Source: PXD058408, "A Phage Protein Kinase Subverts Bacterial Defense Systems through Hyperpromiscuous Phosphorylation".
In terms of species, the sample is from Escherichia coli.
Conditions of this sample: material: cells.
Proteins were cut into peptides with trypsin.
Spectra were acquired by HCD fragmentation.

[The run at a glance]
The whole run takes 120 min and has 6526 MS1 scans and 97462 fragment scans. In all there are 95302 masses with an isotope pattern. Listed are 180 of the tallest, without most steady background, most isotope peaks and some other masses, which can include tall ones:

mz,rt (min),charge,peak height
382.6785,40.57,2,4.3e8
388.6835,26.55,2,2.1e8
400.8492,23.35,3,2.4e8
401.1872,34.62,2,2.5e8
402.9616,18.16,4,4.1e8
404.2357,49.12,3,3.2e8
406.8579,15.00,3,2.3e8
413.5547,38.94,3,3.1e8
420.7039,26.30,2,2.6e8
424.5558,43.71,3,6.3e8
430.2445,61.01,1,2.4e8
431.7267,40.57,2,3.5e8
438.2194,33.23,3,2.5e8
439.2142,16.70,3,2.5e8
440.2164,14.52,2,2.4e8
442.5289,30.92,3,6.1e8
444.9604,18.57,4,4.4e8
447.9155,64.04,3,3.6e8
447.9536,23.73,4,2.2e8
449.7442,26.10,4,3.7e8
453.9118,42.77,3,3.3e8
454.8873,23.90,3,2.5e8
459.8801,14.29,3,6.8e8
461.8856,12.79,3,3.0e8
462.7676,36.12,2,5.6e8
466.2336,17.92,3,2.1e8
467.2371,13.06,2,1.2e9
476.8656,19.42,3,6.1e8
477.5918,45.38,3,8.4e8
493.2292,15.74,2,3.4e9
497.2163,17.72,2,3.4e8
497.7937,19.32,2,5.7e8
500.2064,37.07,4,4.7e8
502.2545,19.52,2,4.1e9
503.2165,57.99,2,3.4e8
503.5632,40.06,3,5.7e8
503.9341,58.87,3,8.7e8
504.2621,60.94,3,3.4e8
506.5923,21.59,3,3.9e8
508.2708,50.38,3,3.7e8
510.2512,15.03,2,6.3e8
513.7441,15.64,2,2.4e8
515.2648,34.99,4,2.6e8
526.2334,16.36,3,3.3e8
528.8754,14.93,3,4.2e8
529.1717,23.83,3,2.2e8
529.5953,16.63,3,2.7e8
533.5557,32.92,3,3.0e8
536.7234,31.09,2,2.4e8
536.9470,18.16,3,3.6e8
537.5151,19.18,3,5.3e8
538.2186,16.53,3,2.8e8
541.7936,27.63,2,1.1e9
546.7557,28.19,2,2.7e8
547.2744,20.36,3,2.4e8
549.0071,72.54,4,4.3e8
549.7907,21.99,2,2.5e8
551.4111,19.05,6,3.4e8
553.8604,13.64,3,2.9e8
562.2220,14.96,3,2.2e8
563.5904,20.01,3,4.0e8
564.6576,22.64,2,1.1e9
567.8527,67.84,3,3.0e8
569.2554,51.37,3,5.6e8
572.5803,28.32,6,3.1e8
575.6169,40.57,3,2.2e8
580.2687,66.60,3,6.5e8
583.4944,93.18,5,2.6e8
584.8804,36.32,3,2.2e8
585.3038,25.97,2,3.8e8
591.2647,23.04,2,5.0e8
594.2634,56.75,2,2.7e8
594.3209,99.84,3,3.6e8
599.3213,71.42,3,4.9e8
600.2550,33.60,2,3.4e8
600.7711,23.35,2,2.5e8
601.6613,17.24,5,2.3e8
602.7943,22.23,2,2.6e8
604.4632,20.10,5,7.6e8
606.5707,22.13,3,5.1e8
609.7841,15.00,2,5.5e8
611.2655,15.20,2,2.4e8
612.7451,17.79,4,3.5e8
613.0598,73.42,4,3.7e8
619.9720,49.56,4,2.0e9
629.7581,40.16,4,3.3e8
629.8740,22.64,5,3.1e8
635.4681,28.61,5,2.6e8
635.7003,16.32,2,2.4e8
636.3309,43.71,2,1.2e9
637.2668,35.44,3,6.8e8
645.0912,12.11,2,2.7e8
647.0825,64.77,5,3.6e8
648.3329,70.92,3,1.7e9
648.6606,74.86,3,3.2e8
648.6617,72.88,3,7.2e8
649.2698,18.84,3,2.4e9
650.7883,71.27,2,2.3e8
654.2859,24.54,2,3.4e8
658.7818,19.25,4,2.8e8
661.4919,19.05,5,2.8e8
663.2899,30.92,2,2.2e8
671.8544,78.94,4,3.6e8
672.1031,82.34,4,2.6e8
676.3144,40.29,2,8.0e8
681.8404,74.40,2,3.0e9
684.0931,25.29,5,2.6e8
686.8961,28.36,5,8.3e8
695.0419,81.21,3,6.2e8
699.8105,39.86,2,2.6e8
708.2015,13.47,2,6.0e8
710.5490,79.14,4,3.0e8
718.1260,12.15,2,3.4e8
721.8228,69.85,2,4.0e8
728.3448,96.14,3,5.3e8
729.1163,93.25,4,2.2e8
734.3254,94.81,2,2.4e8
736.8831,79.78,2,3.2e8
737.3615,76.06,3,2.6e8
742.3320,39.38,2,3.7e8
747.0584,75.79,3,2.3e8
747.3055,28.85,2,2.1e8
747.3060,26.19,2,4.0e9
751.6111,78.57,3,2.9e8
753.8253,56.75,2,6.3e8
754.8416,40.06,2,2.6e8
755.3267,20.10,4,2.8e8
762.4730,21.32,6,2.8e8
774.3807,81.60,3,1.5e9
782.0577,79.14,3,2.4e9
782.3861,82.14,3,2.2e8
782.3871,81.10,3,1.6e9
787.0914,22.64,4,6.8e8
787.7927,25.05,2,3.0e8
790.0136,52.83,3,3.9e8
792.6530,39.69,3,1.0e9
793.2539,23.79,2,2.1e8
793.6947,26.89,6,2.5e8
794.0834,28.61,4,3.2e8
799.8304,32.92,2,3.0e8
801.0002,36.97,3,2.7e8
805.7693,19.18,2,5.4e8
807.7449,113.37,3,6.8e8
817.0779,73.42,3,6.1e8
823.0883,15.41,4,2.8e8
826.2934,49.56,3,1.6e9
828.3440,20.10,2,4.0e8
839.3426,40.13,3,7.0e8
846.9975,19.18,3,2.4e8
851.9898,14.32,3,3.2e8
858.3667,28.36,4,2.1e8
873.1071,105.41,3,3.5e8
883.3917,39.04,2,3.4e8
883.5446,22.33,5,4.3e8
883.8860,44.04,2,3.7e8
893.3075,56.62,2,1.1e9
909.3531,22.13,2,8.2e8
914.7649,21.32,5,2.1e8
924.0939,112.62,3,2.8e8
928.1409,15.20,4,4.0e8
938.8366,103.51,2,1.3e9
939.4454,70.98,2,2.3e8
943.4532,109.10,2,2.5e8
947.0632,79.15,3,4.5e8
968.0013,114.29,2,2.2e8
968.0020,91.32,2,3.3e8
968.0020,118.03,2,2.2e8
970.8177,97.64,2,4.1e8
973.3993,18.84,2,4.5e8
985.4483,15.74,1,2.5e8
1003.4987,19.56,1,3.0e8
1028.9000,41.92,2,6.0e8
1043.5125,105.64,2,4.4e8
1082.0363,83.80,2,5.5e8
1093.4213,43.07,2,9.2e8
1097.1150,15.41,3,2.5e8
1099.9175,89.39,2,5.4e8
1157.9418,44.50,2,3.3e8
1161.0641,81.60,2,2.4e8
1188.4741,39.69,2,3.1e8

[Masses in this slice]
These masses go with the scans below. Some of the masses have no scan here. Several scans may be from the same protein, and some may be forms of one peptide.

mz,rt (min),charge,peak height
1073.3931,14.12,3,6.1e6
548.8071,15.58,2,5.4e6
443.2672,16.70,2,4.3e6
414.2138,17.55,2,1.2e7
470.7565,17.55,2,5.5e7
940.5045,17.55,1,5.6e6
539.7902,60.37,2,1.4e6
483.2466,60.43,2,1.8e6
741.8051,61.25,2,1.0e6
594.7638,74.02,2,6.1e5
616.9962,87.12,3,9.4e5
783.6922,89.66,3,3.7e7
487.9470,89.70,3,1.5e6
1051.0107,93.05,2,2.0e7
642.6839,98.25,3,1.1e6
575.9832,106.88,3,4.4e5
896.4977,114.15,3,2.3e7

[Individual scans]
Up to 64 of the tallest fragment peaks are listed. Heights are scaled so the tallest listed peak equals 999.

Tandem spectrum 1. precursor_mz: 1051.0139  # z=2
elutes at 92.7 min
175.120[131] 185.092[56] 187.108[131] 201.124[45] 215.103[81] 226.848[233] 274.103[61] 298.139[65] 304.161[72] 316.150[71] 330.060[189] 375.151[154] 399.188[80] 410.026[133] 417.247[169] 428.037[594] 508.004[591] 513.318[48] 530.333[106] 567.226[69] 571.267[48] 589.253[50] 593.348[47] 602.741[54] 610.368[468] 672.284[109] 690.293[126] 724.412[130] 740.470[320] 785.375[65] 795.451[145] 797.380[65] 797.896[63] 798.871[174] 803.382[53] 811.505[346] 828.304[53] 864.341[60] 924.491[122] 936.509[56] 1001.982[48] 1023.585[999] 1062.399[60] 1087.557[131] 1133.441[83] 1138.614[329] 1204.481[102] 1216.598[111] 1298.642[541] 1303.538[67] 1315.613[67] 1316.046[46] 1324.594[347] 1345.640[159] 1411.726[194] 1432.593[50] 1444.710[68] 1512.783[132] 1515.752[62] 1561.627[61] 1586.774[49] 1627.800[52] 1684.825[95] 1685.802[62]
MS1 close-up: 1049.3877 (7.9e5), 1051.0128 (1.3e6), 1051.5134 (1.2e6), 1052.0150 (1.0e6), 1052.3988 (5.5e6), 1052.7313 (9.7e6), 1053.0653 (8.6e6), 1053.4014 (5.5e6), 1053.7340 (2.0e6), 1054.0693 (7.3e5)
Candidates, best first:
- DVTTGDTLC(+57.02)DPDAPIILER [almost certain]
Explained peaks: 175.120 -> y1, 304.161 -> y2, 417.247 -> y3, 530.333 -> y4, 740.470 -> y6, 811.505 -> y7, 1023.585 -> y9, 1138.614 -> y10, 1298.642 -> y11, 1411.726 -> y12, 1512.783 -> y13, 1627.800 -> y14, 1684.825 -> y15, 215.103 -> b2, 316.150 -> b3, 589.253 -> b6, 690.293 -> b7, 803.382 -> b8, 298.139 -> b3-H2O, 399.188 -> b4-H2O, 672.284 -> b7-H2O, 785.375 -> b8-H2O, 187.108 -> a2, 201.124 -> int VT, 274.103 -> int TGD, 375.151 -> int TTGD

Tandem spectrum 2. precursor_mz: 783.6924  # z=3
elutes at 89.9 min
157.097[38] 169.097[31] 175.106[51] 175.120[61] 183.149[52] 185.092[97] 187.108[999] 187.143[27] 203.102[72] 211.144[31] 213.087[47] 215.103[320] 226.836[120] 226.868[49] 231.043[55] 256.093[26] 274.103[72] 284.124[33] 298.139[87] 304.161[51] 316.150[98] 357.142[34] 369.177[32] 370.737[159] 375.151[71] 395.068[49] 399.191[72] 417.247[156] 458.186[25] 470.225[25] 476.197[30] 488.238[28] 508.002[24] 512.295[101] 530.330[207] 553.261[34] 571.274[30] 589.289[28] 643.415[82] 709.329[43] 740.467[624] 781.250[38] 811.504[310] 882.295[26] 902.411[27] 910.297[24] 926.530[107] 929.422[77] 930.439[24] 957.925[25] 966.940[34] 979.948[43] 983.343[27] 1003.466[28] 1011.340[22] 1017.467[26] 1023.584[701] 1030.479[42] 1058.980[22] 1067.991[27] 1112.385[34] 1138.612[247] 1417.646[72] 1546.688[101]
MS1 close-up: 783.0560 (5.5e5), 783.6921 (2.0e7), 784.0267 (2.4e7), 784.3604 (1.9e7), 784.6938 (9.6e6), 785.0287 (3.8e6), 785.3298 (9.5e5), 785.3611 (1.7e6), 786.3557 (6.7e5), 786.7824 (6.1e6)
Relative to scan 1, the neutral mass is about 248.04 Da heavier. Recurring here: that scan's y1, y2, y3, y4, y6, y7, y9 and y10. Moved by the same mass: that scan's y11 to 1546.688.
Candidates, best first:
- DVTTGDTLC(+305.07)DPDAPIILER [highly likely]
Explained peaks: 175.120 -> y1, 304.161 -> y2, 417.247 -> y3, 530.330 -> y4, 643.415 -> y5, 740.467 -> y6, 370.737 -> y6++, 811.504 -> y7, 926.530 -> y8, 1023.584 -> y9, 512.295 -> y9++, 1138.612 -> y10, 1546.688 -> y11, 966.940 -> y15++, 1017.467 -> y16++, 1067.991 -> y17++, 215.103 -> b2, 316.150 -> b3, 929.422 -> y14-H2O++, 957.925 -> y15-H2O++, 1058.980 -> y17-H2O++, 298.139 -> b3-H2O, 399.191 -> b4-H2O, 187.108 -> a2, 169.097 -> int AP, 175.106 -> int TT-CO, 183.149 -> int PI-CO, 185.092 -> int DP-CO, 203.102 -> int TT, 211.144 -> int PI, 213.087 -> int DP, 256.093 -> int TGD-H2O, 274.103 -> int TGD, 284.124 -> int PDA, 375.151 -> int TTGD

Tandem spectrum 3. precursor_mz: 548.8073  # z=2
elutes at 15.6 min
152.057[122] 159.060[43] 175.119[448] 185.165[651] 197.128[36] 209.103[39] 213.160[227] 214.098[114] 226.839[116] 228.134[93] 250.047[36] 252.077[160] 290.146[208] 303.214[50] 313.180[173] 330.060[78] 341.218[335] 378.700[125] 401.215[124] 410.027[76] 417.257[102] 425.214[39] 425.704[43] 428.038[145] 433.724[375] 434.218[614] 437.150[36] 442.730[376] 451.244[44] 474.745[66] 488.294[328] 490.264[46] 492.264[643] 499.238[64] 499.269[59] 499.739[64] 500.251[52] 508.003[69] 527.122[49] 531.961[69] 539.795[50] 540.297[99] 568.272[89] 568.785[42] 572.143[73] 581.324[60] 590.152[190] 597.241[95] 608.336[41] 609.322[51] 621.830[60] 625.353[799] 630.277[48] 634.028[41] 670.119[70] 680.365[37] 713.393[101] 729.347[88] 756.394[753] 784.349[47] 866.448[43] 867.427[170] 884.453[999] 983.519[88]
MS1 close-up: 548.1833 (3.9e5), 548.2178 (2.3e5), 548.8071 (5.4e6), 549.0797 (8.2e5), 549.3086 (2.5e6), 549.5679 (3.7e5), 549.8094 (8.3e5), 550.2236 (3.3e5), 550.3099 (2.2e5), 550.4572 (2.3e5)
Candidates, best first:
- IVQMHANKR [almost certain]
Explained peaks: 175.119 -> y1, 303.214 -> y2, 417.257 -> y3, 488.294 -> y4, 625.353 -> y5, 313.180 -> y5++, 756.394 -> y6, 378.700 -> y6++, 884.453 -> y7, 442.730 -> y7++, 983.519 -> y8, 492.264 -> y8++, 213.160 -> b2, 341.218 -> b3, 609.322 -> b5, 867.427 -> y7-NH3, 434.218 -> y7-NH3++, 185.165 -> a2, 581.324 -> a5, 539.795 -> prec-H2O++, 540.297 -> prec-NH3++, 209.103 -> int HA, 228.134 -> int VQ, 451.244 -> int HANK

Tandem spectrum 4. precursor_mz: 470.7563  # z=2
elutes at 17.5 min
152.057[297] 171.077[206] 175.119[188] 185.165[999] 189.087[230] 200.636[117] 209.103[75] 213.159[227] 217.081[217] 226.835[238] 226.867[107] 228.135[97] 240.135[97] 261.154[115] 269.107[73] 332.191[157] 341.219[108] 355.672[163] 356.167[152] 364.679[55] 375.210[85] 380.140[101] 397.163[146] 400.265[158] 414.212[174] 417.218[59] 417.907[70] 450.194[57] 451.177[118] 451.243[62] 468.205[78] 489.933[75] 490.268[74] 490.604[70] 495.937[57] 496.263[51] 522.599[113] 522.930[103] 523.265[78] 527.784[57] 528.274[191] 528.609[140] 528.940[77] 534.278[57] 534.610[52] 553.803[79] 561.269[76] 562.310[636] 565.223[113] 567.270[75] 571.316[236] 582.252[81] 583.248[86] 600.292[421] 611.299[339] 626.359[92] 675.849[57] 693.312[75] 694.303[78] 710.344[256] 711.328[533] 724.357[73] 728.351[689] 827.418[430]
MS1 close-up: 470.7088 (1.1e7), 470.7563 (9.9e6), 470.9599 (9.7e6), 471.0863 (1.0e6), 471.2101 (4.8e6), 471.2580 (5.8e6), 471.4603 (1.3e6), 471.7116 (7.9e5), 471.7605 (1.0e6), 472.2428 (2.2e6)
Relative to scan 3, the neutral mass is about 156.10 Da lighter. Recurring here: scan 3's b2 and b3. Moved by the same mass, divided by the ion's charge: scan 3's y3 to 261.154 (y2 here), y4 to 332.191 (y3 here), y6 to 600.292 (y5 here), y7 to 728.351 (y6 here), y7++ to 364.679 (y6++ here).
Candidates, best first:
- IVQMHANK [almost certain]
Explained peaks: 261.154 -> y2, 332.191 -> y3, 600.292 -> y5, 728.351 -> y6, 364.679 -> y6++, 827.418 -> y7, 414.212 -> y7++, 213.159 -> b2, 341.219 -> b3, 451.243 -> y4-H2O, 711.328 -> y6-NH3, 356.167 -> y6-NH3++, 185.165 -> a2, 397.163 -> int QMH, 468.205 -> int QMHA

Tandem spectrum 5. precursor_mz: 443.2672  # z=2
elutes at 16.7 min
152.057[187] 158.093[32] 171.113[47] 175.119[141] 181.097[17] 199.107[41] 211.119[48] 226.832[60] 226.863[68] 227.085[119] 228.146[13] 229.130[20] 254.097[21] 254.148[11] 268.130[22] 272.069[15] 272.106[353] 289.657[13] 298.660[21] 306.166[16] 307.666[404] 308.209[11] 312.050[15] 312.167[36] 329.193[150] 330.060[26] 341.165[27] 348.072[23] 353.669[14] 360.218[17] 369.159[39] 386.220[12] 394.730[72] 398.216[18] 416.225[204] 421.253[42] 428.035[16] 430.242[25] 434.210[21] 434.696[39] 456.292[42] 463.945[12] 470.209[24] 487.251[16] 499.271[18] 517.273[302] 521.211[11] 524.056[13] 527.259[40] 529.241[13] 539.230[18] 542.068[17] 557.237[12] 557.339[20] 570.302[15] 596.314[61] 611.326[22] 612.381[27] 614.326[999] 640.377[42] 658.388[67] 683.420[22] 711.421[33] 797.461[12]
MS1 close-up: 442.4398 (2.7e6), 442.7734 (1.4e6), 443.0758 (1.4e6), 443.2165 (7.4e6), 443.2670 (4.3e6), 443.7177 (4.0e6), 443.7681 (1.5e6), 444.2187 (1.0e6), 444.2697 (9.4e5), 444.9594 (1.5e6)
Candidates, best first:
- ARTTPIAR [almost certain]
Explained peaks: 175.119 -> y1, 456.292 -> y4, 557.339 -> y5, 658.388 -> y6, 228.146 -> b2, 329.193 -> b3, 430.242 -> b4, 640.377 -> b6, 711.421 -> b7, 158.093 -> y1-NH3, 229.130 -> y2-NH3, 797.461 -> y7-NH3, 211.119 -> b2-NH3, 312.167 -> b3-NH3, 612.381 -> a6, 683.420 -> a7

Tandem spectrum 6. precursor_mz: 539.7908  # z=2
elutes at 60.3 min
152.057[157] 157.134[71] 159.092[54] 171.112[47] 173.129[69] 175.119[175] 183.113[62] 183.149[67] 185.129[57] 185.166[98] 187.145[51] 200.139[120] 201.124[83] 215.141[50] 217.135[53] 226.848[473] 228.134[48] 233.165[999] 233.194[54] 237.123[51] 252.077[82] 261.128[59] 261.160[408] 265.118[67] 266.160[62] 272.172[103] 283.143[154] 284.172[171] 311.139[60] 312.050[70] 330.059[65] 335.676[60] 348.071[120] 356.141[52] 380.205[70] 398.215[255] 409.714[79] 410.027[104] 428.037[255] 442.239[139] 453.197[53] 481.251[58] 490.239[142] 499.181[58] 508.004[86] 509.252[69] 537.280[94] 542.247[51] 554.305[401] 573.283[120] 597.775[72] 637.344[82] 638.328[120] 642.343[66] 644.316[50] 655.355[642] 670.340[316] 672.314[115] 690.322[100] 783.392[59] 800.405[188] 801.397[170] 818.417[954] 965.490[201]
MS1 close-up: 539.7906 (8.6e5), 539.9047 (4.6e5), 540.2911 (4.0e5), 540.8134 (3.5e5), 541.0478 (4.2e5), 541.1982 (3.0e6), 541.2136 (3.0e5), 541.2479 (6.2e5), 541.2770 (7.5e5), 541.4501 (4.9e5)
Candidates, best first:
- LFYTGVNHK [almost certain]
Explained peaks: 284.172 -> y2, 398.215 -> y3, 554.305 -> y5, 655.355 -> y6, 818.417 -> y7, 409.714 -> y7++, 965.490 -> y8, 261.160 -> b2, 266.160 -> y2-H2O, 380.205 -> y3-H2O, 537.280 -> y5-NH3, 637.344 -> y6-H2O, 638.328 -> y6-NH3, 800.405 -> y7-H2O, 801.397 -> y7-NH3, 233.165 -> a2, 237.123 -> int YT-CO, 265.118 -> int YT, 283.143 -> int FY-CO, 311.139 -> int FY

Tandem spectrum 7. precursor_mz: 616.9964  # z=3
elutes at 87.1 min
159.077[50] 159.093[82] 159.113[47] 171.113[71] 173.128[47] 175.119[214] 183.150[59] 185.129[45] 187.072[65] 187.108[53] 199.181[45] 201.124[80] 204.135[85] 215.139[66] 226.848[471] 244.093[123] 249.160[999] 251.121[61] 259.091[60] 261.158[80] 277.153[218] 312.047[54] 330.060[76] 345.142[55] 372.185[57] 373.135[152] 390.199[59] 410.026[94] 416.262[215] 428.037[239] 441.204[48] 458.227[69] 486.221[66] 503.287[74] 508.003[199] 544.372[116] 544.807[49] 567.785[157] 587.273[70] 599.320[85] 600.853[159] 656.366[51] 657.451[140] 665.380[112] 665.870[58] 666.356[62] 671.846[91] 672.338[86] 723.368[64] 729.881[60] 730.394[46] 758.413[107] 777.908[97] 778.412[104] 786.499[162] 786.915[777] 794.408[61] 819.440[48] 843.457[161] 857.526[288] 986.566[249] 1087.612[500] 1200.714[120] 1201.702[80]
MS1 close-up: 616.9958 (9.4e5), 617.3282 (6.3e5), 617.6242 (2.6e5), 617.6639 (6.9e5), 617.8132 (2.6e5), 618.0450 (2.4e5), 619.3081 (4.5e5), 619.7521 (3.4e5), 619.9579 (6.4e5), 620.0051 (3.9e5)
Candidates, best first:
- YLGGEELTEAEIKGALR [almost certain]
Explained peaks: 175.119 -> y1, 416.262 -> y4, 657.451 -> y6, 857.526 -> y8, 986.566 -> y9, 1087.612 -> y10, 1200.714 -> y11, 600.853 -> y11++, 665.380 -> y12++, 729.881 -> y13++, 758.413 -> y14++, 786.915 -> y15++, 843.457 -> y16++, 277.153 -> b2, 656.366 -> y12-H2O++, 777.908 -> y15-H2O++, 778.412 -> y15-NH3++, 249.160 -> a2, 159.077 -> int GE-CO, 171.113 -> int LG, 185.129 -> int AL, 187.072 -> int GE, 215.139 -> int LT, 244.093 -> int GGE, 259.091 -> int EE, 373.135 -> int GGEE

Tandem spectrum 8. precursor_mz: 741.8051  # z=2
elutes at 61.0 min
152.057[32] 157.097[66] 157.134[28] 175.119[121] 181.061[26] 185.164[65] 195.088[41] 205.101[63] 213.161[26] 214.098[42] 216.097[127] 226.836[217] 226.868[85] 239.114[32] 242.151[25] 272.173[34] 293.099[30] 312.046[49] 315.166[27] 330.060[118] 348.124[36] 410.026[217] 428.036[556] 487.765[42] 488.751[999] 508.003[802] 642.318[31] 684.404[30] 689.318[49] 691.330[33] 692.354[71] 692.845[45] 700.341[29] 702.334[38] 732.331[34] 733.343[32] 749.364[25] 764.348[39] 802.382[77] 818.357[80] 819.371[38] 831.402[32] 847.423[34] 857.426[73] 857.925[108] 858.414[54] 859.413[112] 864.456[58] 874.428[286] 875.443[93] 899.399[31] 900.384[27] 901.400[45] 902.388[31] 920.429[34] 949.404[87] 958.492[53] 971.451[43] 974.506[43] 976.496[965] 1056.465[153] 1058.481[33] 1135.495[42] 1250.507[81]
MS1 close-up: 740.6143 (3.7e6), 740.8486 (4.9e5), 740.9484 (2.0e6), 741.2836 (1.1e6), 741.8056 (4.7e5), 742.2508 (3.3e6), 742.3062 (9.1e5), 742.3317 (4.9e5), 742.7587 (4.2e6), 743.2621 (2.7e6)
Candidates, best first:
- TMDWMEQEQER [highly likely]
Explained peaks: 175.119 -> y1, 689.318 -> y5, 818.357 -> y6, 949.404 -> y7, 1135.495 -> y8, 1250.507 -> y9, 348.124 -> b3, 205.101 -> a2

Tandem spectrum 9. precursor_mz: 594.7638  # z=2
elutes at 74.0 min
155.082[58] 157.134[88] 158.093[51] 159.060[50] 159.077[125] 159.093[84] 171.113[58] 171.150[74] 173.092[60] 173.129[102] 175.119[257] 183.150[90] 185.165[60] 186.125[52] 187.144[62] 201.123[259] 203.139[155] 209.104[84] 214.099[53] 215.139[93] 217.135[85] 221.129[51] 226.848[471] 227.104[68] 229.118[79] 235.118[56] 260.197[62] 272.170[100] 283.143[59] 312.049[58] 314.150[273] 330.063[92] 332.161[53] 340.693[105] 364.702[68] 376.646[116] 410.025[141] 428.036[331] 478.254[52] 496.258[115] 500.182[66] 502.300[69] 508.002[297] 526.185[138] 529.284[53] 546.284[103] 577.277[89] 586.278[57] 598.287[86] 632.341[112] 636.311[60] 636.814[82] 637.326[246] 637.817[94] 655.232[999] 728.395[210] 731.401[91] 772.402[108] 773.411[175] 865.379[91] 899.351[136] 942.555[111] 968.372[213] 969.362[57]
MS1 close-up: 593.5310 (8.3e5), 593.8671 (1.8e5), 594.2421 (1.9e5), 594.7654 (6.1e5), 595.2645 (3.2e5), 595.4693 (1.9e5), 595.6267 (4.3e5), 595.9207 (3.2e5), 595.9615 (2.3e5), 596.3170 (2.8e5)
Candidates, best first:
- HASDDEPFSAL [almost certain]
Explained peaks: 203.139 -> y2, 209.104 -> b2, 526.185 -> b5, 655.232 -> b6, 376.646 -> b7++, 899.351 -> b8, 968.372 -> b9-H2O, 314.150 -> int PFS-H2O, 332.161 -> int PFS

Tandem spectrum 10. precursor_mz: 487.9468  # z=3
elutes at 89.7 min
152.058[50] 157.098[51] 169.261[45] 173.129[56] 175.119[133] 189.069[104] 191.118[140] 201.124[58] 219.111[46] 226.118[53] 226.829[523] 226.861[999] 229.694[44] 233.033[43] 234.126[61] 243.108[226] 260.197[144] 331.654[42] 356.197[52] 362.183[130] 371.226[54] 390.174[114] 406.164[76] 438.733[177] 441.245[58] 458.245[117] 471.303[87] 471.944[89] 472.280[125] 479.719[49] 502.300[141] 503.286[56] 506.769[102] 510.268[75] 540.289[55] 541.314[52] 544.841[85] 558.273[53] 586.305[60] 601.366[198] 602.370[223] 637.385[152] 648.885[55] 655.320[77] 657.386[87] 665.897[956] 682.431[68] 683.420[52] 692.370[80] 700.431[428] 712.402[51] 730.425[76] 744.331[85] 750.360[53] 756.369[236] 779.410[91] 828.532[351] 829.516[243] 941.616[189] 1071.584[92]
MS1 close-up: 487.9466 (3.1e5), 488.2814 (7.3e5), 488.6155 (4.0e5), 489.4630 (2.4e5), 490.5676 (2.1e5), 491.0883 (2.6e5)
Candidates, best first:
- MGANFLKVVNQIK [almost certain]
Explained peaks: 260.197 -> y2, 502.300 -> y4, 601.366 -> y5, 700.431 -> y6, 828.532 -> y7, 941.616 -> y8, 544.841 -> y9++, 637.385 -> y11++, 665.897 -> y12++, 189.069 -> b2, 371.226 -> y3-NH3, 657.386 -> y12-NH3++, 243.108 -> int GAN, 441.245 -> int VVNQ

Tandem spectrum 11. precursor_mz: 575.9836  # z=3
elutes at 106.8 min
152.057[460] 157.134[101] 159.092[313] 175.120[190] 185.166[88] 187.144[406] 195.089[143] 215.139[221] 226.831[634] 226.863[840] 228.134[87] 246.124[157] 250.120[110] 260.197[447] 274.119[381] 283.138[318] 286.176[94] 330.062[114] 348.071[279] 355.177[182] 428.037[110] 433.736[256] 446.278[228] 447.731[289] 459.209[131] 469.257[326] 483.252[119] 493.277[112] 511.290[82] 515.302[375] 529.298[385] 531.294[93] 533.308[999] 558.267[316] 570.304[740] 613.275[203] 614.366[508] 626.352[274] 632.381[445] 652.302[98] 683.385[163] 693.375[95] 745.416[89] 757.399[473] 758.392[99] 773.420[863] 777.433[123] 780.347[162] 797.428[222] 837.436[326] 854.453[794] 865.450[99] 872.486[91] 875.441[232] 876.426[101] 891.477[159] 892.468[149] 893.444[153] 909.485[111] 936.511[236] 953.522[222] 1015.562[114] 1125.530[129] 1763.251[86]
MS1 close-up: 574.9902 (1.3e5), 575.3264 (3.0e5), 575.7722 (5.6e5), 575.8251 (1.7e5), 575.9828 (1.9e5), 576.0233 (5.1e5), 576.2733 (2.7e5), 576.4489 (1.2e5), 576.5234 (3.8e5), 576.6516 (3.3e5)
Candidates, best first:
- KIATDPFVGNLTFFR [almost certain]
Explained peaks: 175.120 -> y1, 469.257 -> y3, 570.304 -> y4, 683.385 -> y5, 797.428 -> y6, 854.453 -> y7, 953.522 -> y8, 529.298 -> b5, 626.352 -> b6, 773.420 -> b7, 872.486 -> b8, 511.290 -> b5-H2O, 286.176 -> int IAT

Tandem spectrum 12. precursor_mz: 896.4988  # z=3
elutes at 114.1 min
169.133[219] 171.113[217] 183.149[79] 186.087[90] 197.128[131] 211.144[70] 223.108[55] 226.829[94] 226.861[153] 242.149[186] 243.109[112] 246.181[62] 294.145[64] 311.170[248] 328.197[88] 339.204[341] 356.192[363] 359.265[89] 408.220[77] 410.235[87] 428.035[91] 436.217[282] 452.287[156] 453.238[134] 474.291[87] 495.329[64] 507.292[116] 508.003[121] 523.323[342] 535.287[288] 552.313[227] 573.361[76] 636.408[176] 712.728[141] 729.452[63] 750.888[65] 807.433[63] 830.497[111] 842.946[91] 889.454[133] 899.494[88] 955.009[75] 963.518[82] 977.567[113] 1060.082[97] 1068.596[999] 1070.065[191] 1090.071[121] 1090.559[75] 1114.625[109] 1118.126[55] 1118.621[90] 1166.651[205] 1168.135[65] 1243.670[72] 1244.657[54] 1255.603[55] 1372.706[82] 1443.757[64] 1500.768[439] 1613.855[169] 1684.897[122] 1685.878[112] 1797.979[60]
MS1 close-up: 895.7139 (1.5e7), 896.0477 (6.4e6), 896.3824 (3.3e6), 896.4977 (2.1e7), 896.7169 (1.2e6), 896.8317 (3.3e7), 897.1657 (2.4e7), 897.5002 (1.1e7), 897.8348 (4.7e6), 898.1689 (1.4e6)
Candidates, best first:
- LGANPVPLQLAIGAEEHFTGVVDLVK [almost certain]
Explained peaks: 246.181 -> y2, 359.265 -> y3, 474.291 -> y4, 573.361 -> y5, 729.452 -> y7, 830.497 -> y8, 977.567 -> y9, 1114.625 -> y10, 1243.670 -> y11, 1372.706 -> y12, 1443.757 -> y13, 1500.768 -> y14, 750.888 -> y14++, 1613.855 -> y15, 807.433 -> y15++, 1684.897 -> y16, 842.946 -> y16++, 1797.979 -> y17, 899.494 -> y17++, 963.518 -> y18++, 1068.596 -> y20++, 1118.126 -> y21++, 1166.651 -> y22++, 171.113 -> b2, 242.149 -> b3, 356.192 -> b4, 552.313 -> b6, 955.009 -> y18-NH3++, 1060.082 -> y20-NH3++, 436.217 -> b5-NH3, 535.287 -> b6-NH3, 328.197 -> a4, 169.133 -> int PV-CO, 183.149 -> int PL-CO, 186.087 -> int AN, 197.128 -> int PV, 211.144 -> int PL, 243.109 -> int GAN, 311.170 -> int NPV, 339.204 -> int PLQ, 452.287 -> int PLQL, 523.323 -> int PLQLA, 636.408 -> int PLQLAI, 1118.621 -> y21++ 13C

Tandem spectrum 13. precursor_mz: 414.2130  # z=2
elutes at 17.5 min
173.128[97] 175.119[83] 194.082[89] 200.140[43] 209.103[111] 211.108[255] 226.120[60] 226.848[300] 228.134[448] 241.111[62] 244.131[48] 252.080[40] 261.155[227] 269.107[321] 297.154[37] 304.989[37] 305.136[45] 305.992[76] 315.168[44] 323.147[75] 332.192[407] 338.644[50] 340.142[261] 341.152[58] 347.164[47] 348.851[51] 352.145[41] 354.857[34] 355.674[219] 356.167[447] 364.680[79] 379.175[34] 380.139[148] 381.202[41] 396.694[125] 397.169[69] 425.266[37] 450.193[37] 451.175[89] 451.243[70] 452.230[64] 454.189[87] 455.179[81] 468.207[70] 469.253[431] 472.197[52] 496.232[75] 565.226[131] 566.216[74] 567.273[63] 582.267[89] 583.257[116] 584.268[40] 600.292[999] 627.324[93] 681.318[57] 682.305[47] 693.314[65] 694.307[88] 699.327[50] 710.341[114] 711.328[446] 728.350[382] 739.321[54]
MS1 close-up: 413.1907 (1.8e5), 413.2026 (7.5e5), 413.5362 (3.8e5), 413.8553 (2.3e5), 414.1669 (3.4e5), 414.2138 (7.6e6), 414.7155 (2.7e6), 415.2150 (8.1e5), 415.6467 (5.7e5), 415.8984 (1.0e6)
Against scan 4, the neutral mass is about 113.09 Da lighter. The two peak together, so the shorter may have broken off the longer in the ion source. The peaks in common include that scan's y2, y3, y5, y6 and y6++. Moved by the same mass: scan 4's b3 to 228.134 (b2 here).
Candidates, best first:
- VQMHANK [almost certain]
Explained peaks: 261.155 -> y2, 332.192 -> y3, 469.253 -> y4, 600.292 -> y5, 728.350 -> y6, 364.680 -> y6++, 228.134 -> b2, 496.232 -> b4, 567.273 -> b5, 681.318 -> b6, 244.131 -> y2-NH3, 315.168 -> y3-NH3, 451.243 -> y4-H2O, 452.230 -> y4-NH3, 711.328 -> y6-NH3, 356.167 -> y6-NH3++, 211.108 -> b2-NH3, 200.140 -> a2, 209.103 -> int HA, 241.111 -> int MH-CO, 269.107 -> int MH, 323.147 -> int HAN, 340.142 -> int MHA, 454.189 -> int MHAN

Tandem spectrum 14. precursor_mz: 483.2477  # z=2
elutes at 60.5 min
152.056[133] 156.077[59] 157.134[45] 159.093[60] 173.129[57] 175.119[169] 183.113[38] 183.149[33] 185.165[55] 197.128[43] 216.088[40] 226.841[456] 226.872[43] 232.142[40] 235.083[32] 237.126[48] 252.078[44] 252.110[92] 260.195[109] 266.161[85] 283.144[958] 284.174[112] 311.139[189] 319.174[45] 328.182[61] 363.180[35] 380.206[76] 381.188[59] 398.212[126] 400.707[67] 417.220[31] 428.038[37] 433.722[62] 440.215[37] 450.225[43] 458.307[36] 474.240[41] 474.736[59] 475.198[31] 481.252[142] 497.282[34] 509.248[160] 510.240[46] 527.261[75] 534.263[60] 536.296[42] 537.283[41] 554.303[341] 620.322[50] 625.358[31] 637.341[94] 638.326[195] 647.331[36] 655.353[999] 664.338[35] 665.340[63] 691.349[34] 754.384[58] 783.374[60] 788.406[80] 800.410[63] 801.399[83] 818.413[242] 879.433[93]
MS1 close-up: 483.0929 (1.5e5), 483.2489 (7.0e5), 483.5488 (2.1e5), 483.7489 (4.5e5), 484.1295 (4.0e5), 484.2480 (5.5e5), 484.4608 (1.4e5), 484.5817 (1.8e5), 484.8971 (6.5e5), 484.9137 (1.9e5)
Compared with scan 6, this peptide measures about 113.09 Da lighter. Recurring here: that scan's y2, y3, y5, y6 and y7.
Candidates, best first:
- FYTGVNHK [almost certain]
Explained peaks: 284.174 -> y2, 398.212 -> y3, 497.282 -> y4, 554.303 -> y5, 655.353 -> y6, 328.182 -> y6++, 818.413 -> y7, 311.139 -> b2, 266.161 -> y2-H2O, 380.206 -> y3-H2O, 381.188 -> y3-NH3, 537.283 -> y5-NH3, 637.341 -> y6-H2O, 638.326 -> y6-NH3, 319.174 -> y6-H2O++, 800.410 -> y7-H2O, 400.707 -> y7-H2O++, 283.144 -> a2, 474.240 -> prec-H2O++, 474.736 -> prec-NH3++, 252.110 -> int NH

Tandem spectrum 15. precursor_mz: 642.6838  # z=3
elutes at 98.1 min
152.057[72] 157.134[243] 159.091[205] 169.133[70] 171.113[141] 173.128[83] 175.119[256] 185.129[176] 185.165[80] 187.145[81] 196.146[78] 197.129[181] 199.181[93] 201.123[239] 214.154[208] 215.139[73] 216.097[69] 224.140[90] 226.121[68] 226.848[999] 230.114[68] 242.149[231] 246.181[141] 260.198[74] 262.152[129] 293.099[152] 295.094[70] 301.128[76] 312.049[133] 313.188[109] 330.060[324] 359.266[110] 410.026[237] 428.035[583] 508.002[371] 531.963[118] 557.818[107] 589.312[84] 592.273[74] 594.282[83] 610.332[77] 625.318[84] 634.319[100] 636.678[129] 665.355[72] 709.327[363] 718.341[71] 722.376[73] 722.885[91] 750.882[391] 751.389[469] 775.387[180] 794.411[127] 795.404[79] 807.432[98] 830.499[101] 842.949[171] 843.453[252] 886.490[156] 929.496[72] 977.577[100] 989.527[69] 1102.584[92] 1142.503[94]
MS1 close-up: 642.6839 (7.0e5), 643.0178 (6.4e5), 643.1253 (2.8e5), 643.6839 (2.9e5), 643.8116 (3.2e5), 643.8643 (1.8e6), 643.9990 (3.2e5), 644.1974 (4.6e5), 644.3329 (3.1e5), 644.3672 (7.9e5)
Against scan 12, this peptide measures about 761.44 Da lighter. Recurring here: scan 12's y2, y3, y8, y9, y14++, y15++ and y16++.
Candidates, best first:
- QLAIGAEEHFTGVVDLVK [almost certain]
Explained peaks: 246.181 -> y2, 359.266 -> y3, 830.499 -> y8, 977.577 -> y9, 557.818 -> y10++, 722.376 -> y13++, 750.882 -> y14++, 807.432 -> y15++, 842.949 -> y16++, 242.149 -> b2, 313.188 -> b3, 224.140 -> b2-H2O, 665.355 -> b7-H2O, 794.411 -> b8-H2O, 775.387 -> b15-H2O++, 214.154 -> a2, 636.678 -> prec-H2O+++, 751.389 -> y14++ 13C, 843.453 -> y16++ 13C

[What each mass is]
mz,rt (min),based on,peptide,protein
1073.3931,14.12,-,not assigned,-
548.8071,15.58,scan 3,IVQMHANKR,fusA
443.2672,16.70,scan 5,ARTTPIAR,fusA
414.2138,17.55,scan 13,VQMHANK,fusA
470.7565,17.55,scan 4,IVQMHANK,fusA
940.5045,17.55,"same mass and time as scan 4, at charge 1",IVQMHANK,fusA
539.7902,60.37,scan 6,LFYTGVNHK,fusA
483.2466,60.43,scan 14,FYTGVNHK,fusA
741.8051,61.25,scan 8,TMDWMEQEQER,fusA
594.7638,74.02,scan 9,HASDDEPFSAL,fusA
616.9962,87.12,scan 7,YLGGEELTEAEIKGALR,fusA
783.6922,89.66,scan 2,DVTTGDTLC(+305.07)DPDAPIILER,fusA
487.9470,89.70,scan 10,MGANFLKVVNQIK,fusA
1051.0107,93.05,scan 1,DVTTGDTLC(+57.02)DPDAPIILER,fusA
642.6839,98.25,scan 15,QLAIGAEEHFTGVVDLVK,fusA
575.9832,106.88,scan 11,KIATDPFVGNLTFFR,fusA
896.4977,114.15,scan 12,LGANPVPLQLAIGAEEHFTGVVDLVK,fusA

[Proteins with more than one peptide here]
- Scans 1, 2, 3, 4, 5, 6, 7, 8, 9, 10, 11, 12, 13, 14 and 15: 14 peptides of Elongation factor G (fusA, P0A6N0). These scans cover residues 2-9, 31-39, 49-59, 147-159, 162-187, 237-253, 310-320, 323-337, 363-371 and 390-408 of its 704 residues.